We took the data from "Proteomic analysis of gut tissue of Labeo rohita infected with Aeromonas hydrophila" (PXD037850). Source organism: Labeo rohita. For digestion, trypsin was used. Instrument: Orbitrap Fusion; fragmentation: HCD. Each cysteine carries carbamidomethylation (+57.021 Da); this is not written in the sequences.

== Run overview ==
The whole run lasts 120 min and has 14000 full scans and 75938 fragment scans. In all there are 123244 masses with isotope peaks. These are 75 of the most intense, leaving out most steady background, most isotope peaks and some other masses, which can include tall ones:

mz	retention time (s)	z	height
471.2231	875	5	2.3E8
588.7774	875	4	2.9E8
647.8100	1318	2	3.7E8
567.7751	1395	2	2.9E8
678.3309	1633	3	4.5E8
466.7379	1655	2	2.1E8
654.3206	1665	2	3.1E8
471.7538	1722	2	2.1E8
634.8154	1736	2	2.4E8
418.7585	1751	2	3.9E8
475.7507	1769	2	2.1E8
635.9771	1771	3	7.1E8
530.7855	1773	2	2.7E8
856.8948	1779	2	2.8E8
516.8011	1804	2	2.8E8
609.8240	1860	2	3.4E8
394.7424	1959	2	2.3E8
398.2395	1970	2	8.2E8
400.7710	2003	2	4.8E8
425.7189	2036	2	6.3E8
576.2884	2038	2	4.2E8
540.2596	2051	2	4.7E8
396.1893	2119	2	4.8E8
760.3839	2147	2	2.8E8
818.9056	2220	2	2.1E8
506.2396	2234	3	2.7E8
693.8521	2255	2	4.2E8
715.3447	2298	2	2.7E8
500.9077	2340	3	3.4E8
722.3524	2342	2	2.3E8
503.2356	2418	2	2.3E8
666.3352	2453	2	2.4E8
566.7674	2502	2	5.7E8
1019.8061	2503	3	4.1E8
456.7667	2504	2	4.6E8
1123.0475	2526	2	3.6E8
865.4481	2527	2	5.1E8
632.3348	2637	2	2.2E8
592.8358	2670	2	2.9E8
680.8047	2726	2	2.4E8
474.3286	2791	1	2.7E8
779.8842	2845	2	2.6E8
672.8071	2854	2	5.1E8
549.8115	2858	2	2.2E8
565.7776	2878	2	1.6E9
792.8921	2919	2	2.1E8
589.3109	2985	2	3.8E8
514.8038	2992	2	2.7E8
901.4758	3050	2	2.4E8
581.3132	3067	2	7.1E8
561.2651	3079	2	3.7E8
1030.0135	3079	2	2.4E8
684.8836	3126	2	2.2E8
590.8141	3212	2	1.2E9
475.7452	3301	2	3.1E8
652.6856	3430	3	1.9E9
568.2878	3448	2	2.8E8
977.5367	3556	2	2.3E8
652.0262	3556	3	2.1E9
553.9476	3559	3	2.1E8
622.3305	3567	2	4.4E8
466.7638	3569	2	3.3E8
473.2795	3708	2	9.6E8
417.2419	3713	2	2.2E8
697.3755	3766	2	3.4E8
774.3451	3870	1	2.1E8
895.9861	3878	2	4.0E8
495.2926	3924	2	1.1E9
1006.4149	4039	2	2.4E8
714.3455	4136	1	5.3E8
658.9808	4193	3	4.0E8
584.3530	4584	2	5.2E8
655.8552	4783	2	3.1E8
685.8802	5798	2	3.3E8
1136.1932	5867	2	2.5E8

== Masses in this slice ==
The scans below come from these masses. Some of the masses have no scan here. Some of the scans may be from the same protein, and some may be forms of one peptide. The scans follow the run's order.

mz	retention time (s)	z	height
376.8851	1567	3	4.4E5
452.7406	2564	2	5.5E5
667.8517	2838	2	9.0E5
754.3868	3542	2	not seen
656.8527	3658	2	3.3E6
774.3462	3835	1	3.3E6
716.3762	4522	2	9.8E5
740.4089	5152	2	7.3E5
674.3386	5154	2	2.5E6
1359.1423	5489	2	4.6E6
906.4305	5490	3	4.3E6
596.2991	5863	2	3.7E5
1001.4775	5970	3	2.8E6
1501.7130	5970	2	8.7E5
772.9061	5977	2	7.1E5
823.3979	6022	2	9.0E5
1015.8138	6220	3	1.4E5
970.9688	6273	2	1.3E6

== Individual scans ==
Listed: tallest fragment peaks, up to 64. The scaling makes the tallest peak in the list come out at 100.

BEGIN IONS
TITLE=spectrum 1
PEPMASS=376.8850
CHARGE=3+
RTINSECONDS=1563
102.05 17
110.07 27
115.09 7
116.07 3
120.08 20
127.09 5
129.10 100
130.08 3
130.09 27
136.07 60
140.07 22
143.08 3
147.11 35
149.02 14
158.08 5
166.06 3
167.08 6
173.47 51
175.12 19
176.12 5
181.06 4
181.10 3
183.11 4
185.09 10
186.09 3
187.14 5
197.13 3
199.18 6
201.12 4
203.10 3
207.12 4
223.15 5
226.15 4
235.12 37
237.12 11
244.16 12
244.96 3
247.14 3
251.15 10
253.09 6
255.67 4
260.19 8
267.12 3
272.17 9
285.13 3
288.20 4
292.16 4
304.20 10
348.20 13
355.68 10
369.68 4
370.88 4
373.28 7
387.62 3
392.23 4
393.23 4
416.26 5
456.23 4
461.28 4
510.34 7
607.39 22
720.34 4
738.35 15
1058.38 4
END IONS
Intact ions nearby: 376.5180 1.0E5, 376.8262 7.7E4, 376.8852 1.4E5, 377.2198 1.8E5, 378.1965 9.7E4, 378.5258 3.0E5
Peak identities: 129.10 is y1-18 | 136.07 is imm. Y | 147.11 is y1 | 130.09 is y1-17 | 110.07 is imm. H | 607.39 is y5 | 102.05 is a1 | 738.35 is b6-18 | 348.20 is internal PHL | 304.20 is y5(2+) | 260.19 is y2 | 373.28 is y3 | 510.34 is y4 | 187.14 is y3(2+) | 255.67 is y4(2+) | 370.88 is parent-18(3+) | 369.68 is b6-18(2+) | 203.10 is a2
Possible peptides:
  ETYKPHLIK	highly likely
Source protein: D-aminoacyl-tRNA deacylase (ROHU_022513, A0A498N4Q4)

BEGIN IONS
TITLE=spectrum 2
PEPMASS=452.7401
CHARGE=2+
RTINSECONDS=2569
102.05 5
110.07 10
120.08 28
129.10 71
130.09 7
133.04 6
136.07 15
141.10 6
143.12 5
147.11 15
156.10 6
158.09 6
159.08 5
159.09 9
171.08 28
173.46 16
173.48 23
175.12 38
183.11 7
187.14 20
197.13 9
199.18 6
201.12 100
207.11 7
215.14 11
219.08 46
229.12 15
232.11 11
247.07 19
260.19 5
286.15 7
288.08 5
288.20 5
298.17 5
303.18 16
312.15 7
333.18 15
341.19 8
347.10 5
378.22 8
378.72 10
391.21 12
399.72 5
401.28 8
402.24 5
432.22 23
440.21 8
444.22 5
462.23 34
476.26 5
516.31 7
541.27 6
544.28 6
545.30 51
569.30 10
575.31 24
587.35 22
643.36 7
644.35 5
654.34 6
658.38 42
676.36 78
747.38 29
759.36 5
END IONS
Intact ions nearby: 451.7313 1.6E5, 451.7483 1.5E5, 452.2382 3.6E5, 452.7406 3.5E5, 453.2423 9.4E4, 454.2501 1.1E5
Peak identities: 201.12 is a2 | 676.36 is y6 | 175.12 is y1 | 462.23 is y4 | 575.31 is y5 | 229.12 is b2 | 333.18 is y3 | 312.15 is b3-18 | 158.09 is y1-17 | 102.05 is imm. E | 444.22 is parent-17(2+)
Possible peptides:
  DITLEASR	highly likely
Source protein: Serine/threonine-protein phosphatase 2A 55 kDa regulatory subunit B (H4Q32_016304, A0ABQ8M6L2)

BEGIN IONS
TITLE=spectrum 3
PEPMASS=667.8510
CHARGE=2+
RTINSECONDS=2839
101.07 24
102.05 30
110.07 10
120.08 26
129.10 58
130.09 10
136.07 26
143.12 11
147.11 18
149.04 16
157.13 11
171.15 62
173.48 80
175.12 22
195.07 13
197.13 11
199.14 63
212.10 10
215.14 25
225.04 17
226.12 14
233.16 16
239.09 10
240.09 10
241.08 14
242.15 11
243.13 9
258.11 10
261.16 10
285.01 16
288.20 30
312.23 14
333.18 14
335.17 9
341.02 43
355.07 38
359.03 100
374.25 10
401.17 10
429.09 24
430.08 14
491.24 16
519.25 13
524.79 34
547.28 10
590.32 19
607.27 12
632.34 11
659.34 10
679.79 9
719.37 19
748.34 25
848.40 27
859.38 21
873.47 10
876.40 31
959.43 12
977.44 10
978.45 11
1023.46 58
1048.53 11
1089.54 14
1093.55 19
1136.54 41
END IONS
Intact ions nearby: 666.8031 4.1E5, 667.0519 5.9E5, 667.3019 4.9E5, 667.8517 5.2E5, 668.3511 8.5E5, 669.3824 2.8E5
Peak identities: 199.14 is b2 | 171.15 is a2 | 1023.46 is y8 | 129.10 is y1-18 | 1136.54 is y9 | 876.40 is y7 | 102.05 is imm. E | 120.08 is imm. F | 748.34 is y6 | 101.07 is imm. Q | 859.38 is y7-17 | 147.11 is y1 | 491.24 is y4 | 312.23 is b3 | 659.34 is parent-17(2+) | 130.09 is y1-17 | 261.16 is y2
Possible peptides:
  VVIFQQETENK	almost certain
Source protein: a variant or close relative of Serine/threonine-protein phosphatase 2A 55 kDa regulatory subunit B (H4Q32_016304, A0ABQ8M6L2)

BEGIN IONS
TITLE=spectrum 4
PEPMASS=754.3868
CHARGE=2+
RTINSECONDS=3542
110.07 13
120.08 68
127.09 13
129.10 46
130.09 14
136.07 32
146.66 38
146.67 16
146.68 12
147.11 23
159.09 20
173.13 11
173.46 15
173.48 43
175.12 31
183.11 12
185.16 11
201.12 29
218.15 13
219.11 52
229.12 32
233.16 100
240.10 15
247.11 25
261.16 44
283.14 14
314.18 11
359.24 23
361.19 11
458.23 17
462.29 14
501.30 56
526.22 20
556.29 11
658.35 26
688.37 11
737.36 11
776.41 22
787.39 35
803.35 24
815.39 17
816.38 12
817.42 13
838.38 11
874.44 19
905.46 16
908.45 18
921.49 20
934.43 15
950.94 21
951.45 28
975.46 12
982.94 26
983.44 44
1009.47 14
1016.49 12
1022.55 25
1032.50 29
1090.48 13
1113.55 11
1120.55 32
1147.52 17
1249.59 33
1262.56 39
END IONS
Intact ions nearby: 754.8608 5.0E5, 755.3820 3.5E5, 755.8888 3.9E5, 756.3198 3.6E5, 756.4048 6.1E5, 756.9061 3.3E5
Peak identities: 129.10 is y1-18 | 229.12 is b2 | 201.12 is a2 | 1022.55 is y9 | 147.11 is y1 | 921.49 is y8 | 1147.52 is b10 | 130.09 is y1-17 | 462.29 is y4
Possible peptides:
  LDEQTCSVITTLK	more likely than not
Source protein: WD repeat and FYVE domain-containing 1 (ROHU_006206, A0A498MRK7), if the peptide is right
Further peaks fit a co-eluting peptide: M[+15.9949]VDDGTGEVEVWR, 2+, precursor 754.84. Ions: 175.12 is y1 | 247.11 is b2 | 361.19 is y2 | 688.37 is y5 | 817.42 is y6 | 874.44 is y7 | 1032.50 is y9 | 1262.56 is y11

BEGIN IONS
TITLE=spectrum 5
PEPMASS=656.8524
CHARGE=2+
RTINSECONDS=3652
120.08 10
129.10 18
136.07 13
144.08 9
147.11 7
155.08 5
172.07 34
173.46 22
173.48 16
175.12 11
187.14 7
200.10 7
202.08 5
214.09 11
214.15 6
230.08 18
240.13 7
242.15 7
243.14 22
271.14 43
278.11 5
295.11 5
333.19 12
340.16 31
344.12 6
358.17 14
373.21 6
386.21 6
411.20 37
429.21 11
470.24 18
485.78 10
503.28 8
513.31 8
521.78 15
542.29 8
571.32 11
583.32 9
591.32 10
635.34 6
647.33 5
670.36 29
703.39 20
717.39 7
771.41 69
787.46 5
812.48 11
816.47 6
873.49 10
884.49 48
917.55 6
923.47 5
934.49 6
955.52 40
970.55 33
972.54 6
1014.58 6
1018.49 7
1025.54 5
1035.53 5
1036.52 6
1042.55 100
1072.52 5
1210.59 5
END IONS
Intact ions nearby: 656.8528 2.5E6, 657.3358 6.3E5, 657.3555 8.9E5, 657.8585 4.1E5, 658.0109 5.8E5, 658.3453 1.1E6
Peak identities: 1042.55 is y10 | 771.41 is y7 | 884.49 is y8 | 271.14 is b3 | 955.52 is y9 | 411.20 is b5-18 | 172.07 is b2 | 340.16 is b4-18 | 670.36 is y6 | 243.14 is a3 | 470.24 is y4 | 521.78 is y10(2+) | 358.17 is b4 | 333.19 is y3 | 429.21 is b5 | 175.12 is y1 | 571.32 is y11(2+) | 144.08 is a2 | 583.32 is y5 | 542.29 is b6 | 386.21 is y7(2+) | 373.21 is internal SALT
Possible peptides:
  [+43.0058]-GAVSALTSLHGTR	highly likely
Source protein: Type-1 angiotensin II receptor (ROHU_029782, A0A498LWH2)

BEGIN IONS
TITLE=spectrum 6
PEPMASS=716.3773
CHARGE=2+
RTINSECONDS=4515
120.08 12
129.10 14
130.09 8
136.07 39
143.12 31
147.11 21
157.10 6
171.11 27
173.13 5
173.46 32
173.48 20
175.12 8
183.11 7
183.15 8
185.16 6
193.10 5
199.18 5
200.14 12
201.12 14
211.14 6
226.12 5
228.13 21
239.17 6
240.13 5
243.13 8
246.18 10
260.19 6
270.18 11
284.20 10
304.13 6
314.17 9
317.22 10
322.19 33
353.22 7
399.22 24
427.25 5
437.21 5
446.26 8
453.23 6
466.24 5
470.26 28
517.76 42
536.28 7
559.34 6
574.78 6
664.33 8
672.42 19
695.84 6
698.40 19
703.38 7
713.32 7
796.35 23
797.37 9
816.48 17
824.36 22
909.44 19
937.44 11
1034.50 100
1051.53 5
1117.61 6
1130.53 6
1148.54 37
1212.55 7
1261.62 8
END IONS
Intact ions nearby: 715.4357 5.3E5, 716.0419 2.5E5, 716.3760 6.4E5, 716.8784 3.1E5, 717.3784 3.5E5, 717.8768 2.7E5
Peak identities: 1034.50 is y8 | 517.76 is y8(2+) | 1148.54 is y9 | 322.19 is y2 | 143.12 is a2 | 171.11 is b2 | 824.36 is y6 | 228.13 is internal LN | 120.08 is imm. F | 200.14 is internal LN-28 | 937.44 is y7 | 284.20 is b3 | 664.33 is y5 | 183.15 is internal PL-28 | 175.12 is y1 | 1261.62 is y10 | 713.32 is internal PLCQVD | 536.28 is y4 | 574.78 is y9(2+) | 1130.53 is y9-18 | 211.14 is internal PL | 437.21 is y3
Possible peptides:
  AVLNPLCQVDFR	almost certain
Source protein: D-aminoacyl-tRNA deacylase (ROHU_022513, A0A498N4Q4)
Further peaks fit a co-eluting peptide: AGSHITGGDIYGTVLENSLIK, 3+, precursor 715.71. Ions: 147.11 is y1 | 260.19 is y2 | 466.24 is b5 | 796.35 is b9 | 816.48 is y7 | 909.44 is b10

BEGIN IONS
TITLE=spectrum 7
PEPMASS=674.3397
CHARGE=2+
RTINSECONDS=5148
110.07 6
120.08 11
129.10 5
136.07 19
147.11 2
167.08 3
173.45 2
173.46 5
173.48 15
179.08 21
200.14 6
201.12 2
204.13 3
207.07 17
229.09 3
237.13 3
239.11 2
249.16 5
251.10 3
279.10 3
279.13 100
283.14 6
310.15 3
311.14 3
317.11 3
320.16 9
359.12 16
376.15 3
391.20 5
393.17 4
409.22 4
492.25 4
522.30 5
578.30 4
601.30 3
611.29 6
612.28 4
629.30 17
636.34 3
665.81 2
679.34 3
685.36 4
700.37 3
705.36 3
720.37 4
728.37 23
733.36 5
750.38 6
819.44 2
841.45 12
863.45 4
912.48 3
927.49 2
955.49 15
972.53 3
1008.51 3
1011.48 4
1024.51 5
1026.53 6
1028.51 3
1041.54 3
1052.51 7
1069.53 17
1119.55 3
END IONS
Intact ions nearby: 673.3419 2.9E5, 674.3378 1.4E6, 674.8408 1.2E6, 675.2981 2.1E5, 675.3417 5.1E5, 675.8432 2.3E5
Peak identities: 279.13 is y2 | 728.37 is b6 | 179.08 is a1 | 136.07 is imm. Y | 1069.53 is b9 | 629.30 is b5 | 207.07 is b1 | 955.49 is b8 | 841.45 is b7 | 320.16 is b2 | 1052.51 is b9-17 | 110.07 is imm. H | 611.29 is b5-18 | 391.20 is b3 | 409.22 is internal ATHV | 1011.48 is y9-17 | 492.25 is b4 | 393.17 is y3 | 601.30 is a5 | 1028.51 is y9 | 700.37 is a6 | 1041.54 is a9 | 376.15 is y3-17 | 310.15 is internal ATH | 237.13 is internal HV | 229.09 is internal NN | 239.11 is internal TH | 927.49 is a8
Possible peptides:
  [+43.0058]-YIATHVLNNPY	highly likely
Source protein: Type-1 angiotensin II receptor (ROHU_029782, A0A498LWH2)

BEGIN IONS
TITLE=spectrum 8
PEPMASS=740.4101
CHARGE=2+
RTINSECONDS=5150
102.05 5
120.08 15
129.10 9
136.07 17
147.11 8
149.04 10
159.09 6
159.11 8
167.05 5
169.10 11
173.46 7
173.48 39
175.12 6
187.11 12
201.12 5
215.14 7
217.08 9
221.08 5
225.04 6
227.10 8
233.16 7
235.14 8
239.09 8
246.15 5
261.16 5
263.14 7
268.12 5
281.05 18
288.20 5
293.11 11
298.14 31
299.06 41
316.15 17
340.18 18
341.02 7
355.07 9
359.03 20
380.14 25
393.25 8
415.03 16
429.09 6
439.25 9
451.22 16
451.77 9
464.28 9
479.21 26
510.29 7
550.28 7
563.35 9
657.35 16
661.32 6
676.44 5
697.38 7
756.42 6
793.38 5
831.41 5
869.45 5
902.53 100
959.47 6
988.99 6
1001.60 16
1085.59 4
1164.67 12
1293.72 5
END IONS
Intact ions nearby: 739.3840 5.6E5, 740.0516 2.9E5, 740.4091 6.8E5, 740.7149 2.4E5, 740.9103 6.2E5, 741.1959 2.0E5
Peak identities: 902.53 is y8 | 298.14 is b3-18 | 479.21 is b4 | 380.14 is internal SEY | 340.18 is internal PEI | 136.07 is imm. Y | 316.15 is b3 | 451.22 is a4 | 657.35 is internal PEIVAF | 1001.60 is y9 | 120.08 is imm. F | 187.11 is b2 | 1164.67 is y10 | 169.10 is b2-18 | 293.11 is internal EY | 129.10 is y1-18 | 464.28 is y4 | 451.77 is y8(2+) | 439.25 is internal VPEI | 217.08 is internal SE | 563.35 is y5 | 159.11 is a2 | 147.11 is y1 | 393.25 is y3 | 235.14 is internal YV-28 | 227.10 is internal PE | 263.14 is internal YV | 510.29 is internal PEIVA | 102.05 is imm. E | 1293.72 is y11 | 676.44 is y6
Possible peptides:
  VSEYVPEIVAFVK	almost certain
Source protein: Cysteine--tRNA ligase, cytoplasmic (H4Q32_001554, A0ABQ8MIE9)

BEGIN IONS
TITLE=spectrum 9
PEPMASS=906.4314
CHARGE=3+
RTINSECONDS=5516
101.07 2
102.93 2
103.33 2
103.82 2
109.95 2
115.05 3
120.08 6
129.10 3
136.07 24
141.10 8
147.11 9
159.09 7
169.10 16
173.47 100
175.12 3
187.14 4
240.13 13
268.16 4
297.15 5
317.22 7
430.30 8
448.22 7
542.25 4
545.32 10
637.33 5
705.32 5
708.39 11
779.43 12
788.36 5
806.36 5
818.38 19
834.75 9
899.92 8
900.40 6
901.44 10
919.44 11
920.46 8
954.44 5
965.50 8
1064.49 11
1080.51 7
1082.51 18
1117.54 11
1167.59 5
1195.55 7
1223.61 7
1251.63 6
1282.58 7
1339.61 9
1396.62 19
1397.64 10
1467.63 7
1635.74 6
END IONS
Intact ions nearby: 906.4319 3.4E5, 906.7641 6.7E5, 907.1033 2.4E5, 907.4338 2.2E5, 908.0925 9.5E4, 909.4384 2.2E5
Peak identities: 136.07 is imm. Y | 818.38 is y16(2+) | 1396.62 is y13 | 1082.51 is b11 | 169.10 is internal PA | 240.13 is internal PAA | 779.43 is y7 | 919.44 is b10 | 708.39 is y6 | 1064.49 is b11-18 | 901.44 is b10-18 | 545.32 is y5 | 147.11 is y1 | 1339.61 is y12 | 141.10 is internal PA-28 | 430.30 is y4 | 965.50 is y8 | 899.92 is y17(2+) | 1195.55 is y10 | 317.22 is y3 | 1080.51 is y9 | 1282.58 is y11 | 159.09 is imm. W | 1635.74 is y16 | 900.40 is parent-18(3+) | 788.36 is b9-18 | 806.36 is b9 | 705.32 is b8 | 297.15 is internal PGAA | 129.10 is y1-18 | 115.05 is internal GG
Possible peptides:
  YTSGPGAATIYPAAGGSDDWAYDLGIK	almost certain
Source protein: Type-1 angiotensin II receptor (ROHU_029782, A0A498LWH2)

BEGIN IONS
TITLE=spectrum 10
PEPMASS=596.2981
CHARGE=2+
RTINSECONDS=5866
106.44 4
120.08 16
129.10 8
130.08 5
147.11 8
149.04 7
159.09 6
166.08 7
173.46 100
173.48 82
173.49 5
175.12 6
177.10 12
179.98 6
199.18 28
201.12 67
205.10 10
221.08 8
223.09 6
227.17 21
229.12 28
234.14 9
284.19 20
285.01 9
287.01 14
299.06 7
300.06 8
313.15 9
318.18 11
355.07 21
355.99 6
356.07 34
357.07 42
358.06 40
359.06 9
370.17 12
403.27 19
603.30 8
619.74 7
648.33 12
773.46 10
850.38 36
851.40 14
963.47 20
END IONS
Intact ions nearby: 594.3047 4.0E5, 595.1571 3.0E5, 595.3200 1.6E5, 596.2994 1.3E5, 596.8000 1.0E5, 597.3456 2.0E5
Peak identities: 201.12 is a2 | 850.38 is y7 | 229.12 is b2 | 963.47 is y8 | 648.33 is y5 | 234.14 is y2 | 129.10 is y1-18 | 147.11 is y1 | 159.09 is imm. W | 130.08 is y1-17
Possible peptides:
  DLLSDWLDSK	almost certain
Source protein: Cysteine--tRNA ligase, cytoplasmic (H4Q32_001554, A0ABQ8MIE9)

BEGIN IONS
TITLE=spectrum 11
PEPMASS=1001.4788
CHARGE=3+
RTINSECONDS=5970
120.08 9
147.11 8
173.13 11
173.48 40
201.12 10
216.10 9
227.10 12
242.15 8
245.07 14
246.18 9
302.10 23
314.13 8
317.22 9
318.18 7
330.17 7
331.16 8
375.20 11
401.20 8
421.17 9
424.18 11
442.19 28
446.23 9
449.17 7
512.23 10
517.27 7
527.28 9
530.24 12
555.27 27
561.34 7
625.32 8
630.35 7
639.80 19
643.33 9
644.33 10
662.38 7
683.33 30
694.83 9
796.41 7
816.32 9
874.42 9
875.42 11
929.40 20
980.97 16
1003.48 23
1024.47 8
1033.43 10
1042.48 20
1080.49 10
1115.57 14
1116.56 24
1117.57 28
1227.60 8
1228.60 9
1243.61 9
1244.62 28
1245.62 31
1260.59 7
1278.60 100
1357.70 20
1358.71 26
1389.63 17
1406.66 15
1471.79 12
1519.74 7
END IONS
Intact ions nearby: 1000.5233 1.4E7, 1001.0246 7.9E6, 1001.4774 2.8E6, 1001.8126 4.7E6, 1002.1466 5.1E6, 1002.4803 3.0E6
Peak identities: 1278.60 is y11 | 683.33 is internal PESQIQ | 442.19 is internal PESQ | 555.27 is internal PESQI | 302.10 is b3 | 1042.48 is b9 | 929.40 is b8 | 639.80 is y11(2+) | 1389.63 is y12-17 | 980.97 is y17(2+) | 1406.66 is y12 | 245.07 is b2 | 1080.49 is y9 | 816.32 is b7 | 317.22 is y3 | 421.17 is a4 | 120.08 is imm. F | 246.18 is y2 | 694.83 is y12-18(2+) | 1024.47 is b9-18 | 147.11 is y1 | 314.13 is internal PES | 318.18 is internal GFL | 662.38 is y6 | 1519.74 is y13 | 449.17 is b4 | 1260.59 is y11-18 | 561.34 is y5
Possible peptides:
  DEGFYGFLLPESQIQPTCEETMLAVK	almost certain
Source protein: Type-1 angiotensin II receptor (ROHU_029782, A0A498LWH2)
Further peaks fit a co-eluting peptide: SLEAELLQLQEDLAAAER, 2+, precursor 1000.02. Ions: 201.12 is b2 | 330.17 is b3 | 375.20 is y3 | 401.20 is b4 | 446.23 is y4 | 517.27 is y5 | 530.24 is b5 | 630.35 is y6 | 643.33 is b6 | 874.42 is y8 | 1243.61 is y11

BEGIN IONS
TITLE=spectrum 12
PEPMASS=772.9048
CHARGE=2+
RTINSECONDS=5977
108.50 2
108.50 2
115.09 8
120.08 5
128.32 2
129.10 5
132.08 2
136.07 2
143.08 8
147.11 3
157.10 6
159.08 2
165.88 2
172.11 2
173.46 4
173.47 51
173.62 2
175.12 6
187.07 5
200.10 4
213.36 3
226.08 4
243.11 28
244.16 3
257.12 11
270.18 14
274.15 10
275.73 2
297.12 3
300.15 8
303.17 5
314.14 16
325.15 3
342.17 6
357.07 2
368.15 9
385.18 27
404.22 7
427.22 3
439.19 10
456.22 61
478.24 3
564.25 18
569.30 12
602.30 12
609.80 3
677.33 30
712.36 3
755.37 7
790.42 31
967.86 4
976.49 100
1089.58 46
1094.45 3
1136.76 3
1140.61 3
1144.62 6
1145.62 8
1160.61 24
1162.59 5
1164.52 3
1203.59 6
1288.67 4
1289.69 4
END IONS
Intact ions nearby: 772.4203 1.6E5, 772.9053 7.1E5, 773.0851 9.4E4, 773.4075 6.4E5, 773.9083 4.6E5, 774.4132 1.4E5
Peak identities: 456.22 is b4 | 1089.58 is y9 | 677.33 is b12-17(2+) | 385.18 is b3 | 1160.61 is y10 | 257.12 is b2 | 439.19 is b4-17 | 368.15 is b3-17 | 175.12 is y1 | 303.17 is y2 | 1288.67 is y11 | 427.22 is internal QQAV
Possible peptides:
  QQQAVSETEKLQR	highly likely
Source protein: Apoptosis-stimulating of p53 protein 1 (H4Q32_014687, A0ABQ8LMM8)

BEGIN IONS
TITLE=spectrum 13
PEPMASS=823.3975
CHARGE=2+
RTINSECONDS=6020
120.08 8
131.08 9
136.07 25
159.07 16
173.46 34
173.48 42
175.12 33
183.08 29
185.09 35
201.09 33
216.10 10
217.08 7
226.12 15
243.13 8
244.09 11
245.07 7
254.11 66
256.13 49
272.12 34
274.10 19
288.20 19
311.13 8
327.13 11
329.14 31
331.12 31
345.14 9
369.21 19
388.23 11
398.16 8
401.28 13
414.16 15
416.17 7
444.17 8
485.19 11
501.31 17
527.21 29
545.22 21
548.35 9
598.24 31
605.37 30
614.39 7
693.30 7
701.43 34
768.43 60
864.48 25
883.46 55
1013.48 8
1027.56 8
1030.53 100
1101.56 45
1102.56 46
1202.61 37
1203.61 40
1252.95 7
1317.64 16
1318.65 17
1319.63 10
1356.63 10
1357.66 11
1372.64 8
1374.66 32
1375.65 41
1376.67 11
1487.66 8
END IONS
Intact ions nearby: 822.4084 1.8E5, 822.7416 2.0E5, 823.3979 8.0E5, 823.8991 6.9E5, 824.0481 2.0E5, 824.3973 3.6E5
Peak identities: 1030.53 is y8 | 254.11 is b3-18 | 768.43 is y6 | 883.46 is y7 | 1102.56 is y9 13C | 1101.56 is y9 | 1375.65 is y12 13C | 1203.61 is y10 13C | 1202.61 is y10 | 272.12 is b3 | 201.09 is b2 | 175.12 is y1 | 1374.66 is y12 | 331.12 is internal SAGD | 598.24 is b7-18 | 329.14 is b4 | 605.37 is y5 | 527.21 is b6-18 | 183.08 is b2-18 | 136.07 is imm. Y | 545.22 is b6 | 288.20 is y2 | 274.10 is internal GDT | 1318.65 is y11 13C | 159.07 is internal SA | 1317.64 is y11 | 401.28 is y3 | 244.09 is internal AGD | 216.10 is internal SAG | 548.35 is y4 | 345.14 is internal AGDT | 131.08 is internal SA-28 | 120.08 is imm. F | 311.13 is b4-18 | 444.17 is b5 | 416.17 is a5 | 217.08 is internal DT
Possible peptides:
  [+42.0106]-ASAGDTAFDYGFLLR	almost certain
Source protein: Cysteine--tRNA ligase, cytoplasmic (H4Q32_001554, A0ABQ8MIE9)

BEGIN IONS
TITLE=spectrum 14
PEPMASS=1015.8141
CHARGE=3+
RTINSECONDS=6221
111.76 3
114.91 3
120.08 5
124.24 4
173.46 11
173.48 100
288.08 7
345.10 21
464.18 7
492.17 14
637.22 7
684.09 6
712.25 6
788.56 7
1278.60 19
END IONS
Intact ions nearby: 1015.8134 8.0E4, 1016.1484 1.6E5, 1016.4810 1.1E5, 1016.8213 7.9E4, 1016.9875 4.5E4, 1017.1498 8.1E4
Peak identities: 345.10 is b3 | 1278.60 is y11 | 492.17 is b4 | 637.22 is b5-18 | 464.18 is a4 | 712.25 is b6 | 120.08 is imm. F
Possible peptides:
  [+43.0058]-DEGFYGFLLPESQIQPTCEETMLAVK	about even
Source protein: Type-1 angiotensin II receptor (ROHU_029782, A0A498LWH2), if the peptide is right

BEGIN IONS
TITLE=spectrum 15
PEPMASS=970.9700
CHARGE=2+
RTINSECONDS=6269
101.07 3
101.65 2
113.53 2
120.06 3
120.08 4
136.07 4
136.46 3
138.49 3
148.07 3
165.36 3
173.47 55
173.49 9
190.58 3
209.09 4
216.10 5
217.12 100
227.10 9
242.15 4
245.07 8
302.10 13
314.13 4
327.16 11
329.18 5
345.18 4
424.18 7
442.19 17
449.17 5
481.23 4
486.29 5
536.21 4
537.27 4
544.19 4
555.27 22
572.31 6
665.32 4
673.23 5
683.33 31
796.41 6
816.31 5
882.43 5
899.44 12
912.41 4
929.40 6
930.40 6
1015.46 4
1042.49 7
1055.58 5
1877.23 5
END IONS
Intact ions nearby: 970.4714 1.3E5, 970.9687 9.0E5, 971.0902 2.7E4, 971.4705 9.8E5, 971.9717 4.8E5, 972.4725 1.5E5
Against scan 11, this peptide measures about 1061.49 Da lighter. Shared peaks include scan 11's b2, b3, b4, b7, b8 and b9. Shifted by that mass: that scan's y12 to 345.18 (y3 here).
Peak identities: 217.12 is y2 | 683.33 is internal PESQIQ | 555.27 is internal PESQI | 442.19 is internal PESQ | 302.10 is b3 | 899.44 is y8 | 327.16 is y3-18 | 227.10 is internal PE | 245.07 is b2 | 1042.49 is b9 | 930.40 is b8 13C | 929.40 is b8 | 216.10 is internal SQ | 882.43 is y8-17 | 449.17 is b4 | 816.31 is b7 | 329.18 is internal SQI | 314.13 is internal PES | 345.18 is y3 | 136.07 is imm. Y | 120.08 is imm. F | 209.09 is internal PE-18 | 242.15 is internal QI | 101.07 is imm. Q | 120.06 is y1
Possible peptides:
  DEGFYGFLLPESQIQPT	almost certain
Source protein: Type-1 angiotensin II receptor (ROHU_029782, A0A498LWH2)

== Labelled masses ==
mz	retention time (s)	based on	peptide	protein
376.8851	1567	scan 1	ETYKPHLIK	D-aminoacyl-tRNA deacylase (A0A498N4Q4)
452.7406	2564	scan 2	DITLEASR	Serine/threonine-protein phosphatase 2A 55 kDa regulatory subunit B (A0ABQ8M6L2)
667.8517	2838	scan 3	VVIFQQETENK	a variant or close relative of Serine/threonine-protein phosphatase 2A 55 kDa regulatory subunit B (A0ABQ8M6L2)
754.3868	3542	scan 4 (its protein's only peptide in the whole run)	LDEQTCSVITTLK (uncertain)	WD repeat and FYVE domain-containing 1 (A0A498MRK7), if the peptide is right (rests on one peptide)
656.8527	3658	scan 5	[+43.0058]-GAVSALTSLHGTR	Type-1 angiotensin II receptor (A0A498LWH2)
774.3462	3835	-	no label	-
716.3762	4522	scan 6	AVLNPLCQVDFR	D-aminoacyl-tRNA deacylase (A0A498N4Q4)
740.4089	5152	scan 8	VSEYVPEIVAFVK	Cysteine--tRNA ligase, cytoplasmic (A0ABQ8MIE9)
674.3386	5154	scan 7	[+43.0058]-YIATHVLNNPY	Type-1 angiotensin II receptor (A0A498LWH2)
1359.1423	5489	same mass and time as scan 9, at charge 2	YTSGPGAATIYPAAGGSDDWAYDLGIK	Type-1 angiotensin II receptor (A0A498LWH2)
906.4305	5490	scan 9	YTSGPGAATIYPAAGGSDDWAYDLGIK	Type-1 angiotensin II receptor (A0A498LWH2)
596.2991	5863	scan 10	DLLSDWLDSK	Cysteine--tRNA ligase, cytoplasmic (A0ABQ8MIE9)
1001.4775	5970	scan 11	DEGFYGFLLPESQIQPTCEETMLAVK	Type-1 angiotensin II receptor (A0A498LWH2)
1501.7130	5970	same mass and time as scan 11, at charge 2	DEGFYGFLLPESQIQPTCEETMLAVK	Type-1 angiotensin II receptor (A0A498LWH2)
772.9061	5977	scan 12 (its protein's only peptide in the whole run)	QQQAVSETEKLQR	Apoptosis-stimulating of p53 protein 1 (A0ABQ8LMM8) (rests on one peptide)
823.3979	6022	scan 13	[+42.0106]-ASAGDTAFDYGFLLR	Cysteine--tRNA ligase, cytoplasmic (A0ABQ8MIE9)
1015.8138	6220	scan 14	[+43.0058]-DEGFYGFLLPESQIQPTCEETMLAVK (only a guess)	Type-1 angiotensin II receptor (A0A498LWH2), if the peptide is right
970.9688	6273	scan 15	DEGFYGFLLPESQIQPT	Type-1 angiotensin II receptor (A0A498LWH2)

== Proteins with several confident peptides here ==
- Scans 1 and 6: 2 peptides of D-aminoacyl-tRNA deacylase (ROHU_022513, A0A498N4Q4). These scans cover residues 81-92 and 934-942 of its 1026 residues.
- Scans 2 and 3: 2 peptides of Serine/threonine-protein phosphatase 2A 55 kDa regulatory subunit B (H4Q32_016304, A0ABQ8M6L2) or of its close relatives.
- Scans 5, 7, 9, 11 and 15: 5 peptides of Type-1 angiotensin II receptor (ROHU_029782, A0A498LWH2). These scans cover residues 615-654 and 663-699 of its 699 residues. Scan 14 may belong here too.
- Scans 8, 10 and 13: 3 peptides of Cysteine--tRNA ligase, cytoplasmic (H4Q32_001554, A0ABQ8MIE9). These scans cover residues 2-16, 270-279 and 319-331 of its 824 residues.